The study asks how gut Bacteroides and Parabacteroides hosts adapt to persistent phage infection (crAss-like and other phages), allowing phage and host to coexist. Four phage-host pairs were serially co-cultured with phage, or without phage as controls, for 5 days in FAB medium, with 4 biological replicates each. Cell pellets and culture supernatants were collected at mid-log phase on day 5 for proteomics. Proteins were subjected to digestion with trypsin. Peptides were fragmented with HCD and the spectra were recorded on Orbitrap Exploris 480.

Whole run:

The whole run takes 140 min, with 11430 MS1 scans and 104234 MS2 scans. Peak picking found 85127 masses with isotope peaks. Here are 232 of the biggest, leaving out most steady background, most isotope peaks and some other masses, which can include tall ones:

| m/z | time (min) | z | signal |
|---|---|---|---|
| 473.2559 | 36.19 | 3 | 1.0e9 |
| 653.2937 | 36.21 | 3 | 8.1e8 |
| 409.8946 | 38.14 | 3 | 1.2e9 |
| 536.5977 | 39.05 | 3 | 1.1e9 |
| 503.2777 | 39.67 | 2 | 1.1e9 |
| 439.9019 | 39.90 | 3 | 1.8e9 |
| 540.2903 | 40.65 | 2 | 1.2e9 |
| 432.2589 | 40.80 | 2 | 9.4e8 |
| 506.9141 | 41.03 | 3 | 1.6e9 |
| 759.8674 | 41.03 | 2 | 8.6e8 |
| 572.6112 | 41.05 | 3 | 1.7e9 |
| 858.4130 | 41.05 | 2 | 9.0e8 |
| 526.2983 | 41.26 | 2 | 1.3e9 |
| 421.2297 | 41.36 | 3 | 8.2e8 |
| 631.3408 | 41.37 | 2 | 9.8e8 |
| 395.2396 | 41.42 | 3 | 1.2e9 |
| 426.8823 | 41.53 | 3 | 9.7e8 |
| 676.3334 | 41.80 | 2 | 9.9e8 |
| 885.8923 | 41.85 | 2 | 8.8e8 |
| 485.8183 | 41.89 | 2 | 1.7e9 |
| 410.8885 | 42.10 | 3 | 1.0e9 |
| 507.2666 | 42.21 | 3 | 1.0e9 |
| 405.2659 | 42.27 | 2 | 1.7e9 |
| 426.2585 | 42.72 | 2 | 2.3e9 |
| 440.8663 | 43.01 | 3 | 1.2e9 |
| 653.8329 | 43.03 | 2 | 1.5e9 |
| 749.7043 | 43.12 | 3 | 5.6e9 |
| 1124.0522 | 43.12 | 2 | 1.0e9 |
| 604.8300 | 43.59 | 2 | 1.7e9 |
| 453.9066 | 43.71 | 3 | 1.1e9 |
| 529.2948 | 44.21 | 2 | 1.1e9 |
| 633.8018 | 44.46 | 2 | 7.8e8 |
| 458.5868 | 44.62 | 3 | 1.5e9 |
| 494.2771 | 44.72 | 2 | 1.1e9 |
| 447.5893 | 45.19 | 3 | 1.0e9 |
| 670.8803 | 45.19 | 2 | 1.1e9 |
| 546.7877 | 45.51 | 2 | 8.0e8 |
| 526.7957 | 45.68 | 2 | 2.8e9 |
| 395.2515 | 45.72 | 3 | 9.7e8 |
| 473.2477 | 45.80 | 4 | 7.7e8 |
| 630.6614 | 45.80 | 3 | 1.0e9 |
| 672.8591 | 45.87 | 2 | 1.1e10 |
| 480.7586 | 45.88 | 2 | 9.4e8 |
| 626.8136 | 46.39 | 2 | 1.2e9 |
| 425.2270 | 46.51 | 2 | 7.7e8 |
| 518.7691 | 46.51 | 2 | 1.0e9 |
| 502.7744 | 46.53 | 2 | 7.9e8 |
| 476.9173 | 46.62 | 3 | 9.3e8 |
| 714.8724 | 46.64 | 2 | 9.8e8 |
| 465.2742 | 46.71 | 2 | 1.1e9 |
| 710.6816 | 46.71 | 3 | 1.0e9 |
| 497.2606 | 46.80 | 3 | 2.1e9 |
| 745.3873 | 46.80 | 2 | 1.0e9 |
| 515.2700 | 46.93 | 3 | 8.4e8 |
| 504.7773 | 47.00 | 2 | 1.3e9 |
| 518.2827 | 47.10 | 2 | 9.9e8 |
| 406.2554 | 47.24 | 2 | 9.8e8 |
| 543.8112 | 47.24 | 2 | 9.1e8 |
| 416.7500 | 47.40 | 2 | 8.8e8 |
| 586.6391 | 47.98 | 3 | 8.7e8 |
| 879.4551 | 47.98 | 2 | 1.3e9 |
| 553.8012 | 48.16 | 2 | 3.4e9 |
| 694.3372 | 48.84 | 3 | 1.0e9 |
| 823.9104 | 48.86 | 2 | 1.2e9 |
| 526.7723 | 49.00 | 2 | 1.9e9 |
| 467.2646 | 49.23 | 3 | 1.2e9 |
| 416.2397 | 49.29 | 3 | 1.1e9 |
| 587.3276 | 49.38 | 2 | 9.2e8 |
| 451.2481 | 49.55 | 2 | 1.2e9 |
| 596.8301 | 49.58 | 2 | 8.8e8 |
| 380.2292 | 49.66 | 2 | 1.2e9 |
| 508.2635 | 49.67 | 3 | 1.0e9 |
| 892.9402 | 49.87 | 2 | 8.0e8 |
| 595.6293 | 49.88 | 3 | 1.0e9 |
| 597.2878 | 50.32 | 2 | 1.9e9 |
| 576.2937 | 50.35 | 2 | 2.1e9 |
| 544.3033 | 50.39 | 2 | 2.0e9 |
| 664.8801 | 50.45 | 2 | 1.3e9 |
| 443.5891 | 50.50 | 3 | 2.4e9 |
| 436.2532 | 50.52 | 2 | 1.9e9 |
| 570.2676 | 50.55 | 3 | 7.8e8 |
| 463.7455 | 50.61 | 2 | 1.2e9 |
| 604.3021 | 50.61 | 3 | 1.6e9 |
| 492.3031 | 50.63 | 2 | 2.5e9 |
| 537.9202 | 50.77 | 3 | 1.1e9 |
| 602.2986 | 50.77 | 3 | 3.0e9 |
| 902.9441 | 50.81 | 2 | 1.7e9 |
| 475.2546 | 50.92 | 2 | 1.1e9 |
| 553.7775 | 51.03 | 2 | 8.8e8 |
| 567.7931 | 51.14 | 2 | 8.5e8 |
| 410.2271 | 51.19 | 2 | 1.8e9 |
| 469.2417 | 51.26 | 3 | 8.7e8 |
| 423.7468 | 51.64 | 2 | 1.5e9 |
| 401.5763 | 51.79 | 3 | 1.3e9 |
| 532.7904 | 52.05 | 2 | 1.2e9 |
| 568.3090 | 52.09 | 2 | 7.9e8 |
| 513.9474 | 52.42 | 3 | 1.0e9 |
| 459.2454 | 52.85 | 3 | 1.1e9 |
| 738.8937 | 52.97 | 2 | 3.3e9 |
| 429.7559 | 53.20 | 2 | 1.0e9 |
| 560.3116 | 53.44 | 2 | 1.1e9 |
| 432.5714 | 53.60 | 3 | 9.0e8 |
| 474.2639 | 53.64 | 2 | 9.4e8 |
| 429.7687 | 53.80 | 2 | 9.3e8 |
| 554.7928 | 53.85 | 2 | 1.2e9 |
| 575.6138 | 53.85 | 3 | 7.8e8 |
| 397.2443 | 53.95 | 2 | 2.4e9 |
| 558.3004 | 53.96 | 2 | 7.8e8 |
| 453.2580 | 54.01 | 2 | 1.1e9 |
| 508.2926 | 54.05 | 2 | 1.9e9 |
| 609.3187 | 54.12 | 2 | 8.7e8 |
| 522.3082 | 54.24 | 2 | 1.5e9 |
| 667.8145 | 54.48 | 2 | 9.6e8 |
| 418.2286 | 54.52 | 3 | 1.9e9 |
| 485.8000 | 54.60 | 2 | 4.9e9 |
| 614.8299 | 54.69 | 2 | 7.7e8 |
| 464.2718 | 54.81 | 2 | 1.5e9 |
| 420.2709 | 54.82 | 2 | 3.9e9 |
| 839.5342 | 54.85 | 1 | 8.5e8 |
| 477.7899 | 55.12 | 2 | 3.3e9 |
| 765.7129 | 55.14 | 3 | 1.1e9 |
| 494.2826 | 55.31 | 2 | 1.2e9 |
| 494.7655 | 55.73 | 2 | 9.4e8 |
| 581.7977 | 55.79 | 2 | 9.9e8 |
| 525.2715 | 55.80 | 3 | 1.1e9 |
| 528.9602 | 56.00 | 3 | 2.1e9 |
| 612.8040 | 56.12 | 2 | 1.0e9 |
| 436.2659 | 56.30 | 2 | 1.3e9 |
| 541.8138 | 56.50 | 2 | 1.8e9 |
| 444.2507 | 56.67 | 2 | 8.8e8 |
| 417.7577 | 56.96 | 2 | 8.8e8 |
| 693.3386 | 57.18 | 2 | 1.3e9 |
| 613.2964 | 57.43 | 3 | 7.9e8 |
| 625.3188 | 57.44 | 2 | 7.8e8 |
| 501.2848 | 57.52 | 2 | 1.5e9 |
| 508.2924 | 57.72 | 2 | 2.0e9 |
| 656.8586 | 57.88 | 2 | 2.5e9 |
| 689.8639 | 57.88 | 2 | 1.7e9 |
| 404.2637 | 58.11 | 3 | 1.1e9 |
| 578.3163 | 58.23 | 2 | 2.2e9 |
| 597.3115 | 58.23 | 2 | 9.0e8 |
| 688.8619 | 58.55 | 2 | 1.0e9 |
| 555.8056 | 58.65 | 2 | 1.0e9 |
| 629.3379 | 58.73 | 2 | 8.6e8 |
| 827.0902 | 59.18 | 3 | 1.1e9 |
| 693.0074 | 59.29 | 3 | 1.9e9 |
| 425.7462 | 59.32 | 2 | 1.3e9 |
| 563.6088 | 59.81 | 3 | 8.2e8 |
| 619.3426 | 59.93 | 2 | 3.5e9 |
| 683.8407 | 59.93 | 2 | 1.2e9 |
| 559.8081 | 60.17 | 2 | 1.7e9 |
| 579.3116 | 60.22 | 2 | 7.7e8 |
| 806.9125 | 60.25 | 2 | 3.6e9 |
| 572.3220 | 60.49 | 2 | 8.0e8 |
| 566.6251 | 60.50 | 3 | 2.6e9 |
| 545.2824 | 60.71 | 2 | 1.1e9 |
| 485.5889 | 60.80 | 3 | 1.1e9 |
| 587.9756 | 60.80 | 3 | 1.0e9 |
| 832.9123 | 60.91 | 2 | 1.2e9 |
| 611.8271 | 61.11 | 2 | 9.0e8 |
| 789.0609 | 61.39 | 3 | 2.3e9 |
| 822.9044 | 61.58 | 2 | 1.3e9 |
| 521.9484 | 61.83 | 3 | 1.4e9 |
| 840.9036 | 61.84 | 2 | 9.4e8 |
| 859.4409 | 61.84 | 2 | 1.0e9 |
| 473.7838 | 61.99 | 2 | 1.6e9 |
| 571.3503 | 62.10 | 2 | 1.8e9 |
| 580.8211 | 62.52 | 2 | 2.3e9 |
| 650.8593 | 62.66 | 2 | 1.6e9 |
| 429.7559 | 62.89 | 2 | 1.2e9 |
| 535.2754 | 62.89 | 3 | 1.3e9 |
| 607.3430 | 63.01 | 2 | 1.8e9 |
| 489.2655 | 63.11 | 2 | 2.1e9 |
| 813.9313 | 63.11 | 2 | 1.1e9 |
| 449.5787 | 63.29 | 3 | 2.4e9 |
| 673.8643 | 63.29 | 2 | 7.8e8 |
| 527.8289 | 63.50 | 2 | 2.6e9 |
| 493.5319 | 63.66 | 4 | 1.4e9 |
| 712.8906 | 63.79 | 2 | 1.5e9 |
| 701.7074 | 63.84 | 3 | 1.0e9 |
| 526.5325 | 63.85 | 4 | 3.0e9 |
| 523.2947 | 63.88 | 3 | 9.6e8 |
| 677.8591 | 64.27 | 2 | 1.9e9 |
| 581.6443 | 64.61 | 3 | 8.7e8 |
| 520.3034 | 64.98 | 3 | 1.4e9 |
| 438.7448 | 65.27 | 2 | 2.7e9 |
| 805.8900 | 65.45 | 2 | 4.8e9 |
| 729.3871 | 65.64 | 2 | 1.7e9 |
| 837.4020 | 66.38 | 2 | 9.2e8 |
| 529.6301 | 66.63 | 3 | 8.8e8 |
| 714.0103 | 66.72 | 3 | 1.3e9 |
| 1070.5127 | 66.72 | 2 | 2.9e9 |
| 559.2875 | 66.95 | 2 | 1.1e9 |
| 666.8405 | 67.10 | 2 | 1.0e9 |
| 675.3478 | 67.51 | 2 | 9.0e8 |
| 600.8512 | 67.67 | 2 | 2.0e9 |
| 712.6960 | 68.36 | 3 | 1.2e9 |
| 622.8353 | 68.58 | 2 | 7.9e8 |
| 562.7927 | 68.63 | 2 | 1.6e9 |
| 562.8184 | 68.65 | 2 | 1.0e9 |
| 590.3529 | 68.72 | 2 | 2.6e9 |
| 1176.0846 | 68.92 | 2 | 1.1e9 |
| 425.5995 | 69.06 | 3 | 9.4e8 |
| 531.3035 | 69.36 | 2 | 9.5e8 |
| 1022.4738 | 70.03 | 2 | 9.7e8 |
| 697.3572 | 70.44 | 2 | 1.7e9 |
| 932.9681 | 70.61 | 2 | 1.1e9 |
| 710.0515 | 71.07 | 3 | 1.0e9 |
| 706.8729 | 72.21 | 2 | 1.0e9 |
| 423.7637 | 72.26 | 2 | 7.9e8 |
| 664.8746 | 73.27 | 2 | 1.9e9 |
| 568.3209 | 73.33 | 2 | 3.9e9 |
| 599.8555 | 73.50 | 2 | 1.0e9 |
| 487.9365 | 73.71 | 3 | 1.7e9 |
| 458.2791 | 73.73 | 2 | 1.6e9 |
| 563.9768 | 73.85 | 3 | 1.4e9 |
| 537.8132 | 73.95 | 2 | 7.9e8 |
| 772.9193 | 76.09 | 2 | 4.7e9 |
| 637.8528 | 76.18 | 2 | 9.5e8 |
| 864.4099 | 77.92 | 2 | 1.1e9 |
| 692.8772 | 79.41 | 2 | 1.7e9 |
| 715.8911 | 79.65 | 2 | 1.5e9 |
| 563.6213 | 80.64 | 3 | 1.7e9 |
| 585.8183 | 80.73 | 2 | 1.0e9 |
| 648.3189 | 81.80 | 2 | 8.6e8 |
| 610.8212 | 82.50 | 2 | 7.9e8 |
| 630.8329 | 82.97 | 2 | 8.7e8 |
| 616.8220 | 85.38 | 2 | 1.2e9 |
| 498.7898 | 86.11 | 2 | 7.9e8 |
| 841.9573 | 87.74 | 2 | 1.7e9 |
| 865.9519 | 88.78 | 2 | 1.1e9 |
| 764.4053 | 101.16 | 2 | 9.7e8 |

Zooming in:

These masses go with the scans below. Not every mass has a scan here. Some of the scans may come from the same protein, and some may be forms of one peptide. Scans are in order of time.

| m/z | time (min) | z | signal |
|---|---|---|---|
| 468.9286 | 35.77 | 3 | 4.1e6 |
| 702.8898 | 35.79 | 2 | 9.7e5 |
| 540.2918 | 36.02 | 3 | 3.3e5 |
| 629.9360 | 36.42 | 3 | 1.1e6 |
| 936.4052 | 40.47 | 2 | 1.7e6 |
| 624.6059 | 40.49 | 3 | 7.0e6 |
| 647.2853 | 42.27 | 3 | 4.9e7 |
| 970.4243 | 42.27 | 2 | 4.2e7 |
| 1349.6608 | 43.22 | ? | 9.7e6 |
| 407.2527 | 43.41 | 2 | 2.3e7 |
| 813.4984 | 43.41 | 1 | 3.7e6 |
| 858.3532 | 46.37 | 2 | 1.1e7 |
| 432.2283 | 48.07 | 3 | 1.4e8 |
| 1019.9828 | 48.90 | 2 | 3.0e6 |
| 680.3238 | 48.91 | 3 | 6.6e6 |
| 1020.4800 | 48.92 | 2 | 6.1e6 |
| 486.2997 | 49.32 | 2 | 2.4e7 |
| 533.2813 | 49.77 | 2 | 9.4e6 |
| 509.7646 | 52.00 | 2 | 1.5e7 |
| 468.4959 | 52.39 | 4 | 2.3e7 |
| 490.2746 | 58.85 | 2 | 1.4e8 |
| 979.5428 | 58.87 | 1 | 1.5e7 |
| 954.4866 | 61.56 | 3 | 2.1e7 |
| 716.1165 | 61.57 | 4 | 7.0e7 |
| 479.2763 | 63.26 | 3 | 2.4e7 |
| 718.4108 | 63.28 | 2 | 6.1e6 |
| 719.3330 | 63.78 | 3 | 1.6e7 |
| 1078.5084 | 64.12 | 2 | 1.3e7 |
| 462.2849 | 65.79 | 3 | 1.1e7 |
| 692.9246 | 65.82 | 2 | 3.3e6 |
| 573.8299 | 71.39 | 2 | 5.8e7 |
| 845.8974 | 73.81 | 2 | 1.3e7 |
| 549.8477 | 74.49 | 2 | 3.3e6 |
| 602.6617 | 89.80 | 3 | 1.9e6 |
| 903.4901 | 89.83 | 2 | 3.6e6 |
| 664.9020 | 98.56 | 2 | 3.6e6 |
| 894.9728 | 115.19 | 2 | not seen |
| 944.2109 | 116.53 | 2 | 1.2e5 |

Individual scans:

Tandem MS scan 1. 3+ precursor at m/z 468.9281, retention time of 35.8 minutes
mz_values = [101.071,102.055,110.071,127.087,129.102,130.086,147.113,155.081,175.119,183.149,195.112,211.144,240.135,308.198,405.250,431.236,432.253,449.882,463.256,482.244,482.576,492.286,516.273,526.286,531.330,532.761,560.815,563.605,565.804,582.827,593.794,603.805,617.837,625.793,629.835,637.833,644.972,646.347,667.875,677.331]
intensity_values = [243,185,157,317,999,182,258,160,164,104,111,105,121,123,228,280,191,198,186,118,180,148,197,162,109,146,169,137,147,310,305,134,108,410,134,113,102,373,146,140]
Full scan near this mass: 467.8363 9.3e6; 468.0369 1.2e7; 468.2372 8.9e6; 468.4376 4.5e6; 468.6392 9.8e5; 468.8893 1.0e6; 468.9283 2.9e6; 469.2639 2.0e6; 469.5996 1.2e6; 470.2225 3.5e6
Assignments: 101.071: Imm-Q, 102.055: Imm-E, 110.071: Imm-H, 129.102: y1-H2O, 130.086: y1-NH3, 147.113: y1, 431.236: y11+++, 463.256: precursor-NH3+++, 492.286: y8++, 516.273: b9++, 560.815: y9++, 565.804: b10++, 617.837: y10++, 629.835: b11++, 637.833: y11-NH3++, 646.347: y11++
Candidate: LGNHINRPEVQK
Estimated confidence: 99%
Close rivals: -
Protein: histidine kinase (EAJ06_15540, A0A415A0D3, Bacteroides intestinalis)

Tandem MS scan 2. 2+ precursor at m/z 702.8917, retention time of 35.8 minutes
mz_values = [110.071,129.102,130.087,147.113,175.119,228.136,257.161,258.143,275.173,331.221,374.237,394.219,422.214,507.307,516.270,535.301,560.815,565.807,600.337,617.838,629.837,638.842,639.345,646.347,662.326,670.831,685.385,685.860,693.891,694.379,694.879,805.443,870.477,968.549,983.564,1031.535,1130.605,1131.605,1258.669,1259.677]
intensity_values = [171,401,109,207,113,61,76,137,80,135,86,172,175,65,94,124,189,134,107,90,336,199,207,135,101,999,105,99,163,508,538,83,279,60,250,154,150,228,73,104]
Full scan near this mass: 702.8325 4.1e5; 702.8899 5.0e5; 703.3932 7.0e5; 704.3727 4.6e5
Same neutral mass as scan 1, in a different charge state and at about the same time. Recurring here: scan 1's b9++, b10++, b11++, y1, y9++, y10++ and y11++.
Assignments: 110.071: Imm-H, 129.102: y1-H2O, 130.087: y1-NH3, 147.113: y1, 228.136: int(IN), 257.161: a3, 258.143: y2-NH3, 275.173: y2, 374.237: y3, 394.219: b7-H2O++, 422.214: b4, 507.307: a5, 516.270: b9++, 535.301: b5, 560.815: y9++, 565.807: b10++, 600.337: y5, 617.838: y10++, 629.837: b11++, 646.347: y11++, 693.891: precursor-H2O++, 694.379: precursor-NH3++, 694.879: precursor-NH3++ isotope, 805.443: b7, 870.477: y7, 983.564: y8, 1031.535: b9, 1130.605: b10, 1258.669: b11, 1259.677: b11 isotope
Candidate: LGNHINRPEVQK
Estimated confidence: 99%
Close rivals: -
Protein: histidine kinase (EAJ06_15540, A0A415A0D3, Bacteroides intestinalis)

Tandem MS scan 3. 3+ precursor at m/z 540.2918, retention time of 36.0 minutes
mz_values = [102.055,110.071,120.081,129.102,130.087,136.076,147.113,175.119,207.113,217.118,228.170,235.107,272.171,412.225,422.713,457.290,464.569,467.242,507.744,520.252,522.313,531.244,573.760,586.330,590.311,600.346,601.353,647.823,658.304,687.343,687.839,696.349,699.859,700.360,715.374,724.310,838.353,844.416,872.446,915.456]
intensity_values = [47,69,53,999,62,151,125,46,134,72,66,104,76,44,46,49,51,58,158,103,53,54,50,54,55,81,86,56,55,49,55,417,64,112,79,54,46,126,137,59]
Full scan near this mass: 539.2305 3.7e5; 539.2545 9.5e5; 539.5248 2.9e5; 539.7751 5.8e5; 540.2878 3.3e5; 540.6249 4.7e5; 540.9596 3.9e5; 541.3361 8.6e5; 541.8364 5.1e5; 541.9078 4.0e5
Assignments: 102.055: Imm-E, 110.071: Imm-H, 129.102: y1-H2O, 130.087: y1-NH3, 147.113: y1, 228.170: b2, 464.569: y13+++, 520.252: int(PN[+0.9840]GIH), 590.311: y5, 647.823: y12++, 687.343: b13++, 687.839: y13-NH3++, 696.349: y13++, 872.446: y8
Candidate: VKPN[+0.9840]GIHPANTENVK
Estimated confidence: 85%
Close rivals: -
Protein: Glycoside hydrolase family 97 protein (DW712_18850, A0A414L469, Bacteroides intestinalis)

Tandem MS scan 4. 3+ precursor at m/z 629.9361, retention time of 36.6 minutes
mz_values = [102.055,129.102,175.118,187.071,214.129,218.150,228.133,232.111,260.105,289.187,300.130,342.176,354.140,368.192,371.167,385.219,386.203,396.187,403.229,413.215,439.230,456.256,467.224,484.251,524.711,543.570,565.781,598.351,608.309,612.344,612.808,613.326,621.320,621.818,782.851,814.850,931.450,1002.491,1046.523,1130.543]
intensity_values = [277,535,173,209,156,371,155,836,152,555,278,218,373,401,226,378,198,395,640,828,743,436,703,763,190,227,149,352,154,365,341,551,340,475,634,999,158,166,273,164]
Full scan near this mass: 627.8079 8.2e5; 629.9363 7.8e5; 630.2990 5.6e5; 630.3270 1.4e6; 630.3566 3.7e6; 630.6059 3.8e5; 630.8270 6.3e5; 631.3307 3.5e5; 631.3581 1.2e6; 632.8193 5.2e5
Assignments: 102.055: Imm-E, 175.118: y1, 232.111: a2, 260.105: b2, 543.570: y14+++, 782.851: y14-CH4SO++, 814.850: y14++
Candidate: C[+57.0215]VPAEDSESNYGTM[+15.9949]RR
Estimated confidence: 60%
Close rivals: -
Protein: 6-phosphogluconolactonase (pgl, A0A412XQY8, Bacteroides intestinalis), if the peptide is right

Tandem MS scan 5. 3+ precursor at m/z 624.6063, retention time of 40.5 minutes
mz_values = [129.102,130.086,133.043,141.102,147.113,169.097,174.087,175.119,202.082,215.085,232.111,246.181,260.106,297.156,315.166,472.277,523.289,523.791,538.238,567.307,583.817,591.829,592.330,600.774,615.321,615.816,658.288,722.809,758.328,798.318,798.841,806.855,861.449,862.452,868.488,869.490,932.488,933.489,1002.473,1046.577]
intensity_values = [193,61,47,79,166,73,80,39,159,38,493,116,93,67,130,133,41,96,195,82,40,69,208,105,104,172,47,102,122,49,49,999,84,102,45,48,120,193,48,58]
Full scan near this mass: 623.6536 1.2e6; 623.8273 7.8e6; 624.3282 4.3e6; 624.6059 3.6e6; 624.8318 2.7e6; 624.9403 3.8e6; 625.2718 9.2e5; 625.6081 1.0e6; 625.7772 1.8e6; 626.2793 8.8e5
Assignments: 133.043: a1, 175.119: y1, 232.111: a2, 260.106: b2, 538.238: y14+++, 600.774: y10++, 658.288: y11++, 722.809: y12++, 758.328: y13++, 806.855: y14++
Candidate: C[+57.0215]VPAEDSESNYGTMRR
Estimated confidence: 90%
Close rivals: -
Protein: 6-phosphogluconolactonase (pgl, A0A412XQY8, Bacteroides intestinalis)
Probably mixed in: NSLANM[+15.9949]KPEVK (2+), giving 147.113: y1, 202.082: b2, 246.181: y2, 315.166: b3, 472.277: y4, 861.449: y7, 932.488: y8

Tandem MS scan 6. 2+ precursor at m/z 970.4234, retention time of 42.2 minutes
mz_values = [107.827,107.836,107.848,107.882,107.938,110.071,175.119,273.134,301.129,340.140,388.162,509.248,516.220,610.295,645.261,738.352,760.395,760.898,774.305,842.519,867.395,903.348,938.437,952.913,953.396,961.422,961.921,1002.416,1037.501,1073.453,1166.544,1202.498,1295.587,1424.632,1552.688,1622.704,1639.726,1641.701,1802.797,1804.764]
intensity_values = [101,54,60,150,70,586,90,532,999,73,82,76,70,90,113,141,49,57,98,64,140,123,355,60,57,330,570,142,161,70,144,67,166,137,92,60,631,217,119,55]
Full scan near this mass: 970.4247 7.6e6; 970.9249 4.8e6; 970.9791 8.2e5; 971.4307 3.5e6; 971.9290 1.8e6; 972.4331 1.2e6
Assignments: 110.071: Imm-H, 175.119: y1, 273.134: a2, 301.129: b2, 388.162: b3, 509.248: y4, 516.220: b4, 610.295: y5, 645.261: b5, 738.352: y6, 774.305: b6, 867.395: y7, 903.348: b7, 938.437: y8, 961.422: precursor-H2O++, 961.921: precursor-H2O++ isotope, 1002.416: b8, 1037.501: y9, 1073.453: b9, 1166.544: y10, 1202.498: b10, 1295.587: y11, 1424.632: y12, 1552.688: y13, 1622.704: y14-NH3, 1639.726: y14, 1802.797: y15
Candidate: HYSQEEEVAEQTGYNR
Estimated confidence: 99%
Close rivals: -
Protein: NigD-like protein (DWX27_19545, A0A412P0U7, Bacteroides intestinalis)

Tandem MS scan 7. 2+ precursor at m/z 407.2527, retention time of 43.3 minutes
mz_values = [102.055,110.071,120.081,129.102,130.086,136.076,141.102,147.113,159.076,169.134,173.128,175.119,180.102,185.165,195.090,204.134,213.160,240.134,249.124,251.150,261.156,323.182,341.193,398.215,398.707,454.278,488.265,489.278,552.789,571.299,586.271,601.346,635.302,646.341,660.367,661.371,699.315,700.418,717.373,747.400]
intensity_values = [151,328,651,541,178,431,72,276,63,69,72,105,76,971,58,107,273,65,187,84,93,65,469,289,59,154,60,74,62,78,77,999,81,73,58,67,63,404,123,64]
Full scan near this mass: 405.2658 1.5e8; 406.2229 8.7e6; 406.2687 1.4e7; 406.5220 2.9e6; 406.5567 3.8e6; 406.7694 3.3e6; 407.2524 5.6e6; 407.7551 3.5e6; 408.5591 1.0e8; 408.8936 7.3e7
Assignments: 110.071: Imm-H, 120.081: Imm-F, 129.102: y1-H2O, 130.086: y1-NH3, 147.113: y1, 185.165: a2, 204.134: y2, 213.160: b2, 251.150: int(IH), 323.182: y3-H2O, 341.193: y3, 398.215: int(FIH), 454.278: y4, 601.346: y5, 700.418: y6
Candidate: IVFIHGK
Estimated confidence: 99%
Close rivals: -
Protein: Recombination and DNA strand exchange inhibitor protein (BILFYP9_02645, A0A6N2VIP8, Bacteroides intestinalis)

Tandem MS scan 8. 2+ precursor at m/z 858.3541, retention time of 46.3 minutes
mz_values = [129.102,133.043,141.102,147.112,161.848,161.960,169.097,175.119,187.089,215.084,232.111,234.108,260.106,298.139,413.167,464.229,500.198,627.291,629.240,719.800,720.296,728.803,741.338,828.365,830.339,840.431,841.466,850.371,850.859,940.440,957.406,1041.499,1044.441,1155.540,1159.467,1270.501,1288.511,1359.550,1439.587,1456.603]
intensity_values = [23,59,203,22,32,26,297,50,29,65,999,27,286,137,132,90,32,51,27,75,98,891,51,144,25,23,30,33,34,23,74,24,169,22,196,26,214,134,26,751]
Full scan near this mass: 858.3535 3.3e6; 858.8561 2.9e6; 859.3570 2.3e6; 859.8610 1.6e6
Against scan 5, this peptide measures about 156.10 Da lighter. Recurring here: that scan's b2 and y1. Moved by the same mass, divided by the ion's charge: scan 5's y14++ to 728.803 (y13++ here).
Assignments: 133.043: a1, 141.102: int(PA-CO), 169.097: int(PA), 175.119: y1, 232.111: a2, 260.106: b2, 298.139: int(PAE), 413.167: int(PAED), 464.229: y4, 500.198: int(PAEDS), 627.291: y5, 629.240: int(PAEDSE), 719.800: y13-H2O++, 720.296: y13-NH3++, 728.803: y13++, 741.338: y6, 828.365: y7, 957.406: y8, 1044.441: y9, 1159.467: y10, 1270.501: y11-H2O, 1288.511: y11, 1359.550: y12, 1456.603: y13
Candidate: C[+57.0215]VPAEDSESNYGTMR
Estimated confidence: 99%
Close rivals: -
Protein: 6-phosphogluconolactonase (pgl, A0A412XQY8, Bacteroides intestinalis)

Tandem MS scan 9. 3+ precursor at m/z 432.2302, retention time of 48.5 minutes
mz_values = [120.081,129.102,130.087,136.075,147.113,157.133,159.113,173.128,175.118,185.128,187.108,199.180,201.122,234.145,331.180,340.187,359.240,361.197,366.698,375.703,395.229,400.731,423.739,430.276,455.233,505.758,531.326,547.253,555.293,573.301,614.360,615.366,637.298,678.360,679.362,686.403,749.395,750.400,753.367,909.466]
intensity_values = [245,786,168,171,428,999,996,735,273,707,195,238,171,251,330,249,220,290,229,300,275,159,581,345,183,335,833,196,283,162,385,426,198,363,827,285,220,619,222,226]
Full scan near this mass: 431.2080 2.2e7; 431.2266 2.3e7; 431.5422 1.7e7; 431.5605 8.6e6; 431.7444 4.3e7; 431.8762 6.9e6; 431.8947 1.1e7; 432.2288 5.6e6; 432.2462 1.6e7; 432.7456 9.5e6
Assignments: -
Candidate: no peptide assigned
Several fragments fit a peptide of similar m/z: LAM[+15.9949]TAAIR (2+), giving 175.118: y1, 185.128: b2, 359.240: y3, 430.276: y4, 531.326: y5, 678.360: y6, 749.395: y7

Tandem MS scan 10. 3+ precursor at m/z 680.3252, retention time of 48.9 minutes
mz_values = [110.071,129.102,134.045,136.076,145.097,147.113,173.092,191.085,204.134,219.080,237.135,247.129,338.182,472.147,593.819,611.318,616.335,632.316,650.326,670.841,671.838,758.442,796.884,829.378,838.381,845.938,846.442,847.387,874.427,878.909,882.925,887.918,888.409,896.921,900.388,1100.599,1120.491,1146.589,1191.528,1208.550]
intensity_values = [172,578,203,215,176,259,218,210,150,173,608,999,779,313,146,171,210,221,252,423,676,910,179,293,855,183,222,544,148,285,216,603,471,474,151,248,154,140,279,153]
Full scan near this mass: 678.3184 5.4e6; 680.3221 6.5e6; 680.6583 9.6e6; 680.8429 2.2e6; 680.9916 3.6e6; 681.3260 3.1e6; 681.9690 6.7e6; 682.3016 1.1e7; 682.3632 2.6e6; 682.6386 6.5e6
Assignments: 110.071: Imm-H, 134.045: y1, 237.135: b2, 247.129: y2, 338.182: b3, 632.316: b6-H2O, 650.326: b6, 838.381: b16-H2O++, 847.387: b16++, 887.918: b17-H2O++, 888.409: b17-NH3++, 896.921: b17++, 1120.491: b10, 1191.528: b11
Candidate: VHTPNTPEDEAKDTGTVID
Estimated confidence: 90%
Close rivals: -
Protein: DNA-binding protein (DWX27_11750, A0A3E4IF19, Bacteroides intestinalis)

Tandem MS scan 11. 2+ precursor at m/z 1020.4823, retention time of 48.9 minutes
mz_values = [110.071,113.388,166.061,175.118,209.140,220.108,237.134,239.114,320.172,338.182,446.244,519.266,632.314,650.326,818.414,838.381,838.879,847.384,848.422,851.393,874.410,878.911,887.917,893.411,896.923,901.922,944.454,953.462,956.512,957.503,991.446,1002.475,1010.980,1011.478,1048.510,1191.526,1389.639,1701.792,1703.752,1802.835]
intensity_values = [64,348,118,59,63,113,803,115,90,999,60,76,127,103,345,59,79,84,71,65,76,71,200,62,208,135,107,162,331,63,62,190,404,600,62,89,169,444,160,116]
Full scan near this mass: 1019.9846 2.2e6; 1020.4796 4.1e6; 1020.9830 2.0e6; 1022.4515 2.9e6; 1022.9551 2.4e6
Assignments: 110.071: Imm-H, 209.140: a2, 237.134: b2, 239.114: int(HT), 320.172: b3-H2O, 338.182: b3, 632.314: b6-H2O, 650.326: b6, 838.381: b16-H2O++, 838.879: b16-NH3++, 847.384: b16++, 851.393: y16++, 887.917: b17-H2O++, 893.411: y17-NH3++, 896.923: b17++, 901.922: y17++, 944.454: b18-H2O++, 953.462: b18++, 991.446: b9, 1010.980: precursor-H2O++, 1011.478: precursor-NH3++, 1048.510: y10, 1191.526: b11, 1389.639: y13, 1701.792: y16, 1802.835: y17
Candidate: VHTPNTPEDEAKDTGTVID as its M+1 isotope
Estimated confidence: 90%
Close rivals: -
Protein: DNA-binding protein (DWX27_11750, A0A3E4IF19, Bacteroides intestinalis)

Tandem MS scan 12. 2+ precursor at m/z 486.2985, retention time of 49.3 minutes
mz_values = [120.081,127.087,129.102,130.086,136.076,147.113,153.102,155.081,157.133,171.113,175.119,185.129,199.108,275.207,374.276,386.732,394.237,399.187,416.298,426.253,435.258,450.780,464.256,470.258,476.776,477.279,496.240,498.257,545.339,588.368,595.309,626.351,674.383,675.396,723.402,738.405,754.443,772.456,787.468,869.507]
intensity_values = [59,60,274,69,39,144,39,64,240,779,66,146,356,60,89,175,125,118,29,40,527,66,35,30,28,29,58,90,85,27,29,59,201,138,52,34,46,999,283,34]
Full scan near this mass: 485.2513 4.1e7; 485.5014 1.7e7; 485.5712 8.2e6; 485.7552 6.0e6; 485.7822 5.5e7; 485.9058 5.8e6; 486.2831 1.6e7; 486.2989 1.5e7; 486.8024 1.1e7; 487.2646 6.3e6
Assignments: 157.133: a2, 175.119: y1, 185.129: b2, 394.237: y6++, 416.298: y3, 450.780: y7++, 545.339: y4, 674.383: y5, 787.468: y6
Candidate: ALLEELKR
Estimated confidence: 99%
Close rivals: -
Protein: Recombination and DNA strand exchange inhibitor protein (BILFYP9_02645, A0A6N2VIP8, Bacteroides intestinalis)

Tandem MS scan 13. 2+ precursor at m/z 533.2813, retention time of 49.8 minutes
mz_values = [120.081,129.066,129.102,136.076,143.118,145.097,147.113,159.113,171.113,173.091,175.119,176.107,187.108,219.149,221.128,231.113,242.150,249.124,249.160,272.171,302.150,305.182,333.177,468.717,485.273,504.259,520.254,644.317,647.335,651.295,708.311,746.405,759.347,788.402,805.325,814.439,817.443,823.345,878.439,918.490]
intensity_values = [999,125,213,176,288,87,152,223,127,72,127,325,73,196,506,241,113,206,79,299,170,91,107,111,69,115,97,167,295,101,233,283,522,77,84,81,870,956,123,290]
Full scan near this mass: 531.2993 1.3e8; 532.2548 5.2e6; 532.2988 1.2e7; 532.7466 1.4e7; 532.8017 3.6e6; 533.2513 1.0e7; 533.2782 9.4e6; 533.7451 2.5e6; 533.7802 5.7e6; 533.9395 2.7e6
Assignments: 120.081: Imm-F, 129.102: y1-H2O, 143.118: int(AV-CO), 145.097: int(TA-CO), 147.113: y1, 171.113: int(AV), 173.091: int(TA), 221.128: a2, 231.113: b2-H2O, 249.124: b2, 302.150: b3-H2O, 333.177: y3, 647.335: y6, 746.405: y7, 817.443: y8, 918.490: y9
Candidate: FTAVNSLADK
Estimated confidence: 99%
Close rivals: -
Protein: NigD-like protein (DWX27_19545, A0A412P0U7, Bacteroides intestinalis)

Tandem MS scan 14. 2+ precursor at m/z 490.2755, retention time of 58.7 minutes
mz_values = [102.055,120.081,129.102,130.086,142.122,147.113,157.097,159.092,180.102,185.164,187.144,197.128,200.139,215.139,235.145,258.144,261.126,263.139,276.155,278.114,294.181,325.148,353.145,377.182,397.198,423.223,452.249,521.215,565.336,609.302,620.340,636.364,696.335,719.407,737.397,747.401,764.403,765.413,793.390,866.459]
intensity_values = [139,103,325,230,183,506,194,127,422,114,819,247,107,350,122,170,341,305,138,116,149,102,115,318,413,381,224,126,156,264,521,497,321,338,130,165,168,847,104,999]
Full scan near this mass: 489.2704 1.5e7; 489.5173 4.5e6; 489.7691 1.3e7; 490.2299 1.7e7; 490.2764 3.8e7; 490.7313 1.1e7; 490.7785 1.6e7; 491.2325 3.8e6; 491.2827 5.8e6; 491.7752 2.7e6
Assignments: 102.055: Imm-E, 120.081: Imm-F, 129.102: y1-H2O, 130.086: y1-NH3, 147.113: y1, 187.144: a2, 197.128: b2-H2O, 215.139: b2, 294.181: y2, 452.249: y4, 565.336: y5, 636.364: y6, 747.401: y7-H2O, 765.413: y7, 866.459: y8
Candidate: ITEALSAFK
Estimated confidence: 99%
Close rivals: -
Protein: NigD-like protein (DWX27_19545, A0A412P0U7, Bacteroides intestinalis)
Probably mixed in: EGPSWFEK (2+), giving 276.155: y2, 423.223: y3, 609.302: y4, 696.335: y5, 793.390: y6

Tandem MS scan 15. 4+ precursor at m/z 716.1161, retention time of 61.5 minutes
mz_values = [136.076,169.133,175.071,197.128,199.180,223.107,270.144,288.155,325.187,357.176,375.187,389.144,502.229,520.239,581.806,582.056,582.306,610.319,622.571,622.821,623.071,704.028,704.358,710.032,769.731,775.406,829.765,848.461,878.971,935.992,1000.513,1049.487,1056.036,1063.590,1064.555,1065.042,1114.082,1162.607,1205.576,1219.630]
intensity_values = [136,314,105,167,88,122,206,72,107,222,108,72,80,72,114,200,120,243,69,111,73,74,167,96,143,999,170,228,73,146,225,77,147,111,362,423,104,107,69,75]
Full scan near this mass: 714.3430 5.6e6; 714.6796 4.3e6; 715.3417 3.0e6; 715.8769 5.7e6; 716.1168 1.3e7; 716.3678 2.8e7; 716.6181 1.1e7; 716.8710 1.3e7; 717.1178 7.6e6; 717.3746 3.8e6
Assignments: 136.076: Imm-Y, 169.133: int(PV-CO), 175.071: b2, 197.128: int(PV), 270.144: b3-H2O, 288.155: b3, 325.187: int(PVQ), 357.176: b4-H2O, 375.187: b4, 520.239: b5-H2O, 704.358: b19+++, 710.032: y18+++, 775.406: y20+++, 829.765: y21+++, 848.461: y7, 878.971: y15++, 935.992: y16++, 1000.513: y17++, 1056.036: b19++, 1063.590: y9, 1064.555: y18++, 1114.082: y19++, 1162.607: y20++
Candidate: SSISYPVQENSEVQHLSKPQVSVYR
Estimated confidence: 99%
Close rivals: -
Protein: Recombination and DNA strand exchange inhibitor protein (BILFYP9_02645, A0A6N2VIP8, Bacteroides intestinalis)

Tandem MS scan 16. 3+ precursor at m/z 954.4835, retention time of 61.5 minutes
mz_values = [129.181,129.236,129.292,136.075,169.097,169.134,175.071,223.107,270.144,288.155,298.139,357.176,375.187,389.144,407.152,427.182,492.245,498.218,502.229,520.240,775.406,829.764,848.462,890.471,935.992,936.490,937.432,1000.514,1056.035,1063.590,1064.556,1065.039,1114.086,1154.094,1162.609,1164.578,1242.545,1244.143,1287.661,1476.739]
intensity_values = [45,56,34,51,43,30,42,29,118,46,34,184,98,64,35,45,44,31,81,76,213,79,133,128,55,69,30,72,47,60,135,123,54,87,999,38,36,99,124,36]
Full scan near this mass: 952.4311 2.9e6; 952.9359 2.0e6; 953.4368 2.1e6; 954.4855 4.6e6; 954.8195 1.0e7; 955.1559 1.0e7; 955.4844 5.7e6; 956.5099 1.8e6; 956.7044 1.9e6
Same neutral mass as scan 15, in a different charge state and at about the same time. Shared peaks include that scan's b19++, y7, y9, y16++, y17++, y18++, y19++ and y20++.
Assignments: 136.075: Imm-Y, 175.071: b2, 270.144: b3-H2O, 288.155: b3, 357.176: b4-H2O, 375.187: b4, 520.240: b5-H2O, 848.462: y7, 935.992: y16++, 936.490: y16++ isotope, 1000.514: y17++, 1056.035: b19++, 1063.590: y9, 1064.556: y18++, 1114.086: y19++, 1154.094: y20-NH3++, 1162.609: y20++, 1244.143: y21++, 1287.661: y22++
Candidate: SSISYPVQENSEVQHLSKPQVSVYR
Estimated confidence: 90%
Close rivals: -
Protein: Recombination and DNA strand exchange inhibitor protein (BILFYP9_02645, A0A6N2VIP8, Bacteroides intestinalis)

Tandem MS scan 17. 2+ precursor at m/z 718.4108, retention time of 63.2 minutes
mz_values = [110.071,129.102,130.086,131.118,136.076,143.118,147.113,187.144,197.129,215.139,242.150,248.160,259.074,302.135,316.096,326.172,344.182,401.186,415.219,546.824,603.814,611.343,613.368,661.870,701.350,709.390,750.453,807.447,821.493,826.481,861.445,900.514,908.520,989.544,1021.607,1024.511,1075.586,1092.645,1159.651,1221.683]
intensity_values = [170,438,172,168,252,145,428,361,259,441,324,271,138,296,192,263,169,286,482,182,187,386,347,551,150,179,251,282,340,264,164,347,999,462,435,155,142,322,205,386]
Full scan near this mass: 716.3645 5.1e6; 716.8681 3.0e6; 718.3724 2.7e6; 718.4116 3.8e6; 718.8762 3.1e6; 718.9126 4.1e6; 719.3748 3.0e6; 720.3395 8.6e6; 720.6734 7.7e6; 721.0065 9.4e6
Compared with scan 14, the neutral mass is about 456.27 Da heavier. The peaks in common include that scan's b2 and y1. Moved by the same mass: scan 14's y2 to 750.453 (y6 here), y4 to 908.520 (y8 here), y5 to 1021.607 (y9 here), y6 to 1092.645 (y10 here), y7 to 1221.683 (y11 here).
Assignments: 129.102: y1-H2O, 130.086: y1-NH3, 147.113: y1, 187.144: a2, 197.129: b2-H2O, 215.139: b2, 248.160: y2, 302.135: int(TEA), 326.172: b3-H2O, 344.182: b3, 415.219: b4, 546.824: y10++, 611.343: y11++, 661.870: y12++, 750.453: y6, 821.493: y7, 908.520: y8, 1021.607: y9, 1075.586: b10, 1092.645: y10, 1221.683: y11
Candidate: ITEALSAFKNITK
Estimated confidence: 99%
Close rivals: -
Protein: NigD-like protein (DWX27_19545, A0A412P0U7, Bacteroides intestinalis)

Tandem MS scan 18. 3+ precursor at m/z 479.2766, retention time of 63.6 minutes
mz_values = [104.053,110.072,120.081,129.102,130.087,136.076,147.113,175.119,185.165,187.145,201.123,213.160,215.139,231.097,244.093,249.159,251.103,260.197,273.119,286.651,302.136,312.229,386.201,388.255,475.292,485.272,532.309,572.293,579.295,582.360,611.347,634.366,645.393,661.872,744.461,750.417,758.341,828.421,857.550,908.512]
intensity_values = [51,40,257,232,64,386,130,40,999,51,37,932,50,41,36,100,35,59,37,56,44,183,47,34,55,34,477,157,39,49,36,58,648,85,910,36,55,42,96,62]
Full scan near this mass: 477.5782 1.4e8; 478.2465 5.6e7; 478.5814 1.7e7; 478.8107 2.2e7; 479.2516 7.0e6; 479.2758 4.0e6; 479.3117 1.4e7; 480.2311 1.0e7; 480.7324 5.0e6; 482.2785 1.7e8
The same neutral mass as scan 17, at another charge and at about the same time. Shared peaks include that scan's b2, y1, y8, y11++ and y12++.
Assignments: 120.081: Imm-F, 129.102: y1-H2O, 130.087: y1-NH3, 147.113: y1, 187.145: a2, 215.139: b2, 475.292: y4, 611.347: y11++, 661.872: y12++, 908.512: y8
Candidate: ITEALSAFKNITK
Estimated confidence: 90%
Close rivals: -
Protein: NigD-like protein (DWX27_19545, A0A412P0U7, Bacteroides intestinalis)
Probably mixed in: VLVLGSGALK (2+), giving 213.160: b2, 260.197: y2, 312.229: b3, 388.255: y4, 532.309: y6, 645.393: y7, 744.461: y8, 857.550: y9

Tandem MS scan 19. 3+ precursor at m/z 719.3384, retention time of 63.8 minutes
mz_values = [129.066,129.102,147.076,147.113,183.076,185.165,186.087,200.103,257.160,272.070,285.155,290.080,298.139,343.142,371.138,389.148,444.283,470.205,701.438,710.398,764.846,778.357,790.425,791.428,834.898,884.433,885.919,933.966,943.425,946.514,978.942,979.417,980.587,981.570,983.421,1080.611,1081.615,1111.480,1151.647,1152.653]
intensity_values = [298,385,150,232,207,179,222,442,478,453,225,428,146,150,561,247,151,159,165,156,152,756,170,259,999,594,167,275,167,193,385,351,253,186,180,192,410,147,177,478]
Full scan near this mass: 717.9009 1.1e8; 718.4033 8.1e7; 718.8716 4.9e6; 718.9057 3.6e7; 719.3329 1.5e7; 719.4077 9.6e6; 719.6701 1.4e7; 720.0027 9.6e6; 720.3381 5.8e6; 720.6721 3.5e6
Assignments: 129.102: y1-H2O, 147.113: y1, 272.070: b2-H2O, 290.080: b2, 371.138: b3-H2O, 389.148: b3, 444.283: y4, 470.205: b4-H2O, 778.357: y13++, 834.898: y14++, 884.433: y15++, 933.966: y16++, 946.514: y8
Candidate: EC[+57.0215]VVIDTDDYNMTRPVTK
Estimated confidence: 90%
Close rivals: -
Protein: Recombination and DNA strand exchange inhibitor protein (BILFYP9_02645, A0A6N2VIP8, Bacteroides intestinalis)

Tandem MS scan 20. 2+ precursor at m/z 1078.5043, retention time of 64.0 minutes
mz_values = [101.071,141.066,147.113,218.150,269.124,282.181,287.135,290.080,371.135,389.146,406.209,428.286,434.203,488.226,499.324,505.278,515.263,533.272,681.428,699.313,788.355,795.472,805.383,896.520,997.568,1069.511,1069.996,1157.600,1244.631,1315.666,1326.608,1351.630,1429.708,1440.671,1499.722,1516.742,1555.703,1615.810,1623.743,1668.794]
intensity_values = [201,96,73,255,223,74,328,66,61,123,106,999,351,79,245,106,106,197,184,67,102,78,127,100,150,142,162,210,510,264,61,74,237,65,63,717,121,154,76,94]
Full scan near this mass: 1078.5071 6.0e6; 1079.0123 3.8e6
Same neutral mass as scan 19, at another charge and at about the same time. Shared peaks include scan 19's b2, b3 and y1.
Assignments: 147.113: y1, 290.080: b2, 371.135: b3-H2O, 389.146: b3, 488.226: b4, 1069.511: precursor-H2O++, 1069.996: precursor-NH3++, 1440.671: y12, 1555.703: y13, 1668.794: y14
Candidate: EC[+57.0215]VVIDTDDYNMTRPVTK
Estimated confidence: 90%
Close rivals: -
Protein: Recombination and DNA strand exchange inhibitor protein (BILFYP9_02645, A0A6N2VIP8, Bacteroides intestinalis)

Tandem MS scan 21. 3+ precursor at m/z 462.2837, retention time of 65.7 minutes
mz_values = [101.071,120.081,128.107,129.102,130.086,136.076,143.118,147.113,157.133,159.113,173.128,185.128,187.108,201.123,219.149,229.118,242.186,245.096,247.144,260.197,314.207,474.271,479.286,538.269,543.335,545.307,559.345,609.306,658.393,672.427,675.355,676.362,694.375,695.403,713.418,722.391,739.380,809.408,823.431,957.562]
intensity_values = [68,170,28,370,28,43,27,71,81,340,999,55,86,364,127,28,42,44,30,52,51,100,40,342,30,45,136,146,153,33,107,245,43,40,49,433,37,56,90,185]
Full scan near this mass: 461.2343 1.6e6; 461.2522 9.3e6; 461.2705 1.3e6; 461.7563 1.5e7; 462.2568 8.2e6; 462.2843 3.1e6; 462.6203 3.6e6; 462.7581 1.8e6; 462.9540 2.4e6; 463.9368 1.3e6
Assignments: 129.102: y1-H2O, 130.086: y1-NH3, 147.113: y1, 159.113: a2, 187.108: b2, 242.186: y2-H2O, 260.197: y2, 479.286: y9++, 543.335: y10++, 559.345: y5, 672.427: y6, 695.403: b7-H2O, 713.418: b7, 957.562: y9
Candidate: SVIKPSTLGLELK
Estimated confidence: 99%
Close rivals: -
Protein: Glycoside hydrolase family 97 protein (DW712_18850, A0A414L469, Bacteroides intestinalis)
Probably mixed in: TVLAPM[+15.9949]FK (2+), giving 201.123: b2, 314.207: b3, 538.269: y4, 609.306: y5, 722.391: y6

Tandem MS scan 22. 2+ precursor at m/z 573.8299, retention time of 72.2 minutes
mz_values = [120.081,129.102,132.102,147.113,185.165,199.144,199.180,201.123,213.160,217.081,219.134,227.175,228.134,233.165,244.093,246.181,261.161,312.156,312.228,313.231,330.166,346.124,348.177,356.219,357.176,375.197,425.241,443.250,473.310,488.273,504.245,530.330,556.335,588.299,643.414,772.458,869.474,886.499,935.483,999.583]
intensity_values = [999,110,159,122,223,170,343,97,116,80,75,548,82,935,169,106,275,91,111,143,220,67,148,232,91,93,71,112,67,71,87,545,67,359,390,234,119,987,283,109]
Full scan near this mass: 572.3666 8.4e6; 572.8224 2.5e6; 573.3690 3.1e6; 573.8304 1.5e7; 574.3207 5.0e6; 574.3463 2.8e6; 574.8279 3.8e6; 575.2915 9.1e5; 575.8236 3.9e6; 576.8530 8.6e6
Assignments: 120.081: Imm-F, 129.102: y1-H2O, 147.113: y1, 185.165: int(IV-CO), 213.160: int(IV), 228.134: int(LN), 233.165: a2, 244.093: int(NE), 246.181: y2, 261.161: b2, 357.176: int(LNE), 473.310: y5, 504.245: b4, 530.330: y6, 643.414: y7, 772.458: y8, 869.474: y9-NH3, 886.499: y9, 999.583: y10
Candidate: FLNEIGGGIVK
Estimated confidence: 99%
Close rivals: -
Protein: Recombination and DNA strand exchange inhibitor protein (BILFYP9_02645, A0A6N2VIP8, Bacteroides intestinalis)

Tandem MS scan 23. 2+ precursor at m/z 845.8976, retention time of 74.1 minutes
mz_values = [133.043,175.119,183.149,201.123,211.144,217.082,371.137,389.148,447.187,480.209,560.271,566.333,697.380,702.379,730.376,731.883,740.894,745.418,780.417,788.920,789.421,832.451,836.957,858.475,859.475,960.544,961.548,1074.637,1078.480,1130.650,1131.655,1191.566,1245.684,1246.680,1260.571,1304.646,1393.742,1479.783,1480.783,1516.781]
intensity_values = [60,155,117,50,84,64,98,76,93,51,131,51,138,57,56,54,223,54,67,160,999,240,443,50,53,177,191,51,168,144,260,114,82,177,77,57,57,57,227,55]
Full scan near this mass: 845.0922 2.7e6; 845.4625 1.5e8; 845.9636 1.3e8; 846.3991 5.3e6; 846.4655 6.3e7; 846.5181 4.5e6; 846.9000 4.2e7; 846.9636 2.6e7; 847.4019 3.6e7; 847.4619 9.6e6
Assignments: 217.082: b2, 1260.571: y10
Candidate: SELTPYSVEYPYKD
Estimated confidence: 60%
Close rivals: -
Protein: NigD-like protein (DWX27_19545, A0A412P0U7, Bacteroides intestinalis), if the peptide is right
Probably mixed in: LPSFDGLKSENIITR (2+), giving 175.119: y1, 211.144: b2, 560.271: b5, 730.376: b7, 745.418: y6, 832.451: y7, 858.475: b8, 960.544: y8, 1130.650: y10, 1245.684: y11, 1479.783: y13

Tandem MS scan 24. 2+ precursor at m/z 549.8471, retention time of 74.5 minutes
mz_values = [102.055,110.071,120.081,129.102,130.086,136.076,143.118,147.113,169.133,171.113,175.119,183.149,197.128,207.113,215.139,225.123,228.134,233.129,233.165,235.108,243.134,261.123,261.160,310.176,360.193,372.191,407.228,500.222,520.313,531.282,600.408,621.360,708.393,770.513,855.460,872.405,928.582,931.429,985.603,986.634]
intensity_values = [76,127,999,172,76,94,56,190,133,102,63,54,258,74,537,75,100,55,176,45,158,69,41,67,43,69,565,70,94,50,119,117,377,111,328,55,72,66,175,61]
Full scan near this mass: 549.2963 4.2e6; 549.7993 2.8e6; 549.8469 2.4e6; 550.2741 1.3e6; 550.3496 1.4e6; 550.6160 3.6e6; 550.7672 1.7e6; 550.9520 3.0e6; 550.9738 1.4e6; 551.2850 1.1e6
Assignments: 129.102: y1-H2O, 130.086: y1-NH3, 143.118: a2, 147.113: y1, 171.113: b2, 228.134: b3, 600.408: y6, 770.513: y8, 928.582: y10, 985.603: y11
Candidate: LGGTGLGLAIVK
Estimated confidence: 99%
Close rivals: -
Protein: histidine kinase (EAJ06_15540, A0A415A0D3, Bacteroides intestinalis)
Probably mixed in: ELFSTLPYK (2+), giving 243.134: b2, 310.176: y2, 407.228: y3, 520.313: y4, 621.360: y5, 708.393: y6, 855.460: y7

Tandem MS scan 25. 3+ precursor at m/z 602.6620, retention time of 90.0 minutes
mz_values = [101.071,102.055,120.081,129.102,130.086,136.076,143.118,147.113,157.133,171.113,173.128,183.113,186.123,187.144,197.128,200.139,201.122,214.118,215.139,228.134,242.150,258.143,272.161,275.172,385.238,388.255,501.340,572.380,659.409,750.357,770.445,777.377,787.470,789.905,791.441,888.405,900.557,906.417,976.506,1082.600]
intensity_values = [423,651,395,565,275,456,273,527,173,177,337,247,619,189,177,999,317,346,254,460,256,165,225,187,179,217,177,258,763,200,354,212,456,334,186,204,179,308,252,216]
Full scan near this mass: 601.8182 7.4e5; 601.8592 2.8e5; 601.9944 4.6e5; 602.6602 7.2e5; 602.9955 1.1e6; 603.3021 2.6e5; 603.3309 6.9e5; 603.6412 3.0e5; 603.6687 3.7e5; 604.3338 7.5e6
Assignments: 101.071: a1, 102.055: Imm-E, 129.102: y1-H2O, 130.086: y1-NH3, 136.076: Imm-Y, 147.113: y1, 200.139: a2, 228.134: b2, 242.150: int(LQ), 258.143: y2-NH3, 272.161: int(SAL), 275.172: y2, 388.255: y3, 501.340: y4, 572.380: y5, 659.409: y6, 770.445: y7-NH3, 777.377: b7, 787.470: y7, 888.405: b8-H2O, 900.557: y8, 906.417: b8
Candidate: QVYVSAEELQSALLQK
Estimated confidence: 90%
Close rivals: QVYVSAEEIQSALLQK (10%)
Leucine and isoleucine cannot be told apart here.
Protein: Recombination and DNA strand exchange inhibitor protein (BILFYP9_02645, A0A6N2VIP8, Bacteroides intestinalis)

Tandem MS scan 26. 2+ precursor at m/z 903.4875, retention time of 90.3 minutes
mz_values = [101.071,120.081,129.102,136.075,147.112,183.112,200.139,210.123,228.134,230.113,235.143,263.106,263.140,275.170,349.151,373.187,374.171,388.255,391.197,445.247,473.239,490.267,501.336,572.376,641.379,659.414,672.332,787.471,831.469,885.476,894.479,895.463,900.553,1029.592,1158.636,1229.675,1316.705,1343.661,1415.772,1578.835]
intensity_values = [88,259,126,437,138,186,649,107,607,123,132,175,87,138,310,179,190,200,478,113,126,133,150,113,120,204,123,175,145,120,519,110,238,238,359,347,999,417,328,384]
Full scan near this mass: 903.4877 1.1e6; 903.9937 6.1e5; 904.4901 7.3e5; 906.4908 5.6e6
Same neutral mass as scan 25, at another charge and at about the same time. The peaks in common include that scan's y1, y2, y3, y4, y5, y6, y7 and y8.
Assignments: 101.071: a1, 129.102: y1-H2O, 136.075: Imm-Y, 147.112: y1, 200.139: a2, 210.123: b2-H2O, 228.134: b2, 235.143: int(VY-CO), 263.140: int(VY), 275.170: y2, 373.187: b3-H2O, 374.171: b3-NH3, 388.255: y3, 391.197: b3, 473.239: b4-NH3, 490.267: b4, 501.336: y4, 572.376: y5, 659.414: y6, 787.471: y7, 894.479: precursor-H2O++, 900.553: y8, 1029.592: y9, 1158.636: y10, 1229.675: y11, 1316.705: y12, 1415.772: y13, 1578.835: y14
Candidate: QVYVSAEELQSALLQK
Estimated confidence: 90%
Close rivals: QVYVSAEEIQSALLQK (10%)
Leucine and isoleucine cannot be told apart here.
Protein: Recombination and DNA strand exchange inhibitor protein (BILFYP9_02645, A0A6N2VIP8, Bacteroides intestinalis)

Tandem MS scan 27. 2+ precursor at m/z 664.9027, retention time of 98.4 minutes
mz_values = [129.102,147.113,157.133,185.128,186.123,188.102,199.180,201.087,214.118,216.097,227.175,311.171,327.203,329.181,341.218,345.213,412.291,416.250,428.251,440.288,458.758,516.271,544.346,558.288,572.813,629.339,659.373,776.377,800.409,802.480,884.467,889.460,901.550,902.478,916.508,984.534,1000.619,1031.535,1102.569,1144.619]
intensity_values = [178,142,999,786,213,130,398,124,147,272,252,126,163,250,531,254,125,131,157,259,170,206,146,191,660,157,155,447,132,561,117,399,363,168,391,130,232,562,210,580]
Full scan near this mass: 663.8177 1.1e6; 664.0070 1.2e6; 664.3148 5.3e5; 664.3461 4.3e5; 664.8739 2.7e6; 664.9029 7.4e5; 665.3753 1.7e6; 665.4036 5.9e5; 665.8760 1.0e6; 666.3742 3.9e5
Assignments: 129.102: y1-H2O, 147.113: y1, 188.102: a2, 216.097: b2, 311.171: b3-H2O, 329.181: b3, 428.251: b4, 802.480: y7, 901.550: y8, 1000.619: y9
Candidate: NTLVVPINFLAK
Estimated confidence: 90%
Close rivals: -
Protein: NigD-like protein (DWX27_19545, A0A412P0U7, Bacteroides intestinalis)
Probably mixed in: IINVLGSDGKLAE (2+), giving 227.175: b2, 341.218: b3, 440.288: b4, 776.377: y8, 889.460: y9, 1102.569: y11

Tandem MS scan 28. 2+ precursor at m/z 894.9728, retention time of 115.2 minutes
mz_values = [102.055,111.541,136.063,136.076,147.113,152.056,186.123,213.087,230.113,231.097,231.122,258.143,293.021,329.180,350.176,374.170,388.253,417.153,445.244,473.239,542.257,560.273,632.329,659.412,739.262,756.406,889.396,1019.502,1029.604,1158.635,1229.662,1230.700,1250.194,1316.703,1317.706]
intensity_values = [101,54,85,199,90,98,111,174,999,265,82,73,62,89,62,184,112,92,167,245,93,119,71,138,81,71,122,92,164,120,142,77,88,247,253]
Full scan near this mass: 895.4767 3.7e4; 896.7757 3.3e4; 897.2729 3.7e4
Against scan 26, this peptide measures about 17.03 Da lighter. Recurring here: that scan's y1, y3, y6, y9, y10, y11 and y12. Shifted by that mass: scan 26's b3 to 374.170, b4 to 473.239.
Assignments: 102.055: Imm-E, 136.076: Imm-Y, 147.113: y1, 258.143: y2-NH3, 329.180: int(LQS), 374.170: b3, 388.253: y3, 445.244: a4, 473.239: b4, 542.257: b5-H2O, 560.273: b5, 659.412: y6, 889.396: b8, 1029.604: y9, 1158.635: y10, 1229.662: y11, 1316.703: y12, 1317.706: y12 isotope
Candidate: [-17.0265]-QVYVSAEELQSALLQK
Estimated confidence: 90%
Close rivals: [-17.0265]-QVYVSAEEIQSALLQK (10%)
Leucine and isoleucine cannot be told apart here.
Protein: Recombination and DNA strand exchange inhibitor protein (BILFYP9_02645, A0A6N2VIP8, Bacteroides intestinalis)

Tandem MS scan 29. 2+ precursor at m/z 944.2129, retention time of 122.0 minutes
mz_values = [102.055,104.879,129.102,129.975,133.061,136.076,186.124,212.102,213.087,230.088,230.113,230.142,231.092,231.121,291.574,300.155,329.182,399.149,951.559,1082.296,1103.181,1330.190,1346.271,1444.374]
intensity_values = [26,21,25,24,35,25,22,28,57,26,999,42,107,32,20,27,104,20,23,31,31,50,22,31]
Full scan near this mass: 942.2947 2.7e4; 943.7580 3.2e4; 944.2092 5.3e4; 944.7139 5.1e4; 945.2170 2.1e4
Assignments: -
Candidate: unassigned

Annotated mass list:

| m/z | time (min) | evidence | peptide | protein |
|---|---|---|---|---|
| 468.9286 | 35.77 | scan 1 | LGNHINRPEVQK | histidine kinase (A0A415A0D3) |
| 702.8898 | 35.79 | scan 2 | LGNHINRPEVQK | histidine kinase (A0A415A0D3) |
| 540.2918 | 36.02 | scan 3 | VKPN[+0.9840]GIHPANTENVK | Glycoside hydrolase family 97 protein (A0A414L469) |
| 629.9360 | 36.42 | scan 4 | C[+57.0215]VPAEDSESNYGTM[+15.9949]RR (uncertain) | pgl, if the peptide is right |
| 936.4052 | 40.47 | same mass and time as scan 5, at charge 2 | C[+57.0215]VPAEDSESNYGTMRR | pgl |
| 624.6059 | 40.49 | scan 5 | C[+57.0215]VPAEDSESNYGTMRR | pgl |
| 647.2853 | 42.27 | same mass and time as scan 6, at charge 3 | HYSQEEEVAEQTGYNR | NigD-like protein (A0A412P0U7) |
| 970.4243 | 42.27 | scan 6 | HYSQEEEVAEQTGYNR | NigD-like protein (A0A412P0U7) |
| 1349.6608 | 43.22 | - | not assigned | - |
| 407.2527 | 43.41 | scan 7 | IVFIHGK | Recombination and DNA strand exchange inhibitor protein (A0A6N2VIP8) |
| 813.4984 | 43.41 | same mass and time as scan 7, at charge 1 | IVFIHGK | Recombination and DNA strand exchange inhibitor protein (A0A6N2VIP8) |
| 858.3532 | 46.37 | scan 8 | C[+57.0215]VPAEDSESNYGTMR | pgl |
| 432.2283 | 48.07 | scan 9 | not assigned | - |
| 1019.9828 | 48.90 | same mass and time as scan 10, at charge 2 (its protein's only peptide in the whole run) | VHTPNTPEDEAKDTGTVID | DNA-binding protein (A0A3E4IF19) (rests on one peptide) |
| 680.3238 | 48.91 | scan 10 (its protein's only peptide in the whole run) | VHTPNTPEDEAKDTGTVID | DNA-binding protein (A0A3E4IF19) (rests on one peptide) |
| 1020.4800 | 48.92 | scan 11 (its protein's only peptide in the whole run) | VHTPNTPEDEAKDTGTVID as its M+1 isotope | DNA-binding protein (A0A3E4IF19) (rests on one peptide) |
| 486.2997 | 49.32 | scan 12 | ALLEELKR | Recombination and DNA strand exchange inhibitor protein (A0A6N2VIP8) |
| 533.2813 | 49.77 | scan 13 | FTAVNSLADK | NigD-like protein (A0A412P0U7) |
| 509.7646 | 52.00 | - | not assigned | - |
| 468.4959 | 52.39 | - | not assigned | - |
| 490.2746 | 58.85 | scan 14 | ITEALSAFK | NigD-like protein (A0A412P0U7) |
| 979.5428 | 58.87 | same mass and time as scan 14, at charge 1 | ITEALSAFK | NigD-like protein (A0A412P0U7) |
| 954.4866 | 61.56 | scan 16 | SSISYPVQENSEVQHLSKPQVSVYR | Recombination and DNA strand exchange inhibitor protein (A0A6N2VIP8) |
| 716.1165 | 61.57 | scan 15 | SSISYPVQENSEVQHLSKPQVSVYR | Recombination and DNA strand exchange inhibitor protein (A0A6N2VIP8) |
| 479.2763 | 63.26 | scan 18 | ITEALSAFKNITK | NigD-like protein (A0A412P0U7) |
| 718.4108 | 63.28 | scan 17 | ITEALSAFKNITK | NigD-like protein (A0A412P0U7) |
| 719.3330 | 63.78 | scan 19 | EC[+57.0215]VVIDTDDYNMTRPVTK | Recombination and DNA strand exchange inhibitor protein (A0A6N2VIP8) |
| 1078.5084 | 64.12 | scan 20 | EC[+57.0215]VVIDTDDYNMTRPVTK | Recombination and DNA strand exchange inhibitor protein (A0A6N2VIP8) |
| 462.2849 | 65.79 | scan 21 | SVIKPSTLGLELK | Glycoside hydrolase family 97 protein (A0A414L469) |
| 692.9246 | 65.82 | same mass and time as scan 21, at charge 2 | SVIKPSTLGLELK | Glycoside hydrolase family 97 protein (A0A414L469) |
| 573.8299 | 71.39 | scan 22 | FLNEIGGGIVK | Recombination and DNA strand exchange inhibitor protein (A0A6N2VIP8) |
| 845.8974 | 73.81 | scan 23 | SELTPYSVEYPYKD (uncertain) | NigD-like protein (A0A412P0U7), if the peptide is right |
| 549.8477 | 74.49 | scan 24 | LGGTGLGLAIVK | histidine kinase (A0A415A0D3) |
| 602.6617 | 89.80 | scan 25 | QVYVSAEELQSALLQK | Recombination and DNA strand exchange inhibitor protein (A0A6N2VIP8) |
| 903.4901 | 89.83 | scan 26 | QVYVSAEELQSALLQK | Recombination and DNA strand exchange inhibitor protein (A0A6N2VIP8) |
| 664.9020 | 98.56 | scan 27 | NTLVVPINFLAK | NigD-like protein (A0A412P0U7) |
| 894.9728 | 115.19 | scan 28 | [-17.0265]-QVYVSAEELQSALLQK | Recombination and DNA strand exchange inhibitor protein (A0A6N2VIP8) |
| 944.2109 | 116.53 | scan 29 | not assigned | - |

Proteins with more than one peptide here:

- Scans 1, 2 and 24: 2 peptides of histidine kinase (EAJ06_15540, A0A415A0D3, Bacteroides intestinalis). These scans cover residues 111-122 and 553-564 of its 594 residues.
- Scans 3 and 21: 2 peptides of Glycoside hydrolase family 97 protein (DW712_18850, A0A414L469, Bacteroides intestinalis). These scans cover residues 51-63 and 335-349 of its 717 residues.
- Scans 5 and 8: 2 peptides of 6-phosphogluconolactonase (pgl, A0A412XQY8, Bacteroides intestinalis). These scans cover residues 71-86 of its 233 residues. Scan 4 may belong here too.
- Scans 6, 13, 14, 17, 18 and 27: 5 peptides of NigD-like protein (DWX27_19545, A0A412P0U7, Bacteroides intestinalis). These scans cover residues 78-87, 166-177, 207-222 and 226-238 of its 277 residues. Scan 23 may belong here too.
- Scans 7, 12, 15, 16, 19, 20, 22, 25, 26 and 28: 6 peptides of Recombination and DNA strand exchange inhibitor protein (BILFYP9_02645, A0A6N2VIP8, Bacteroides intestinalis). These scans cover residues 10-20, 44-61, 74-98, 241-256, 321-327 and 335-342 of its 367 residues.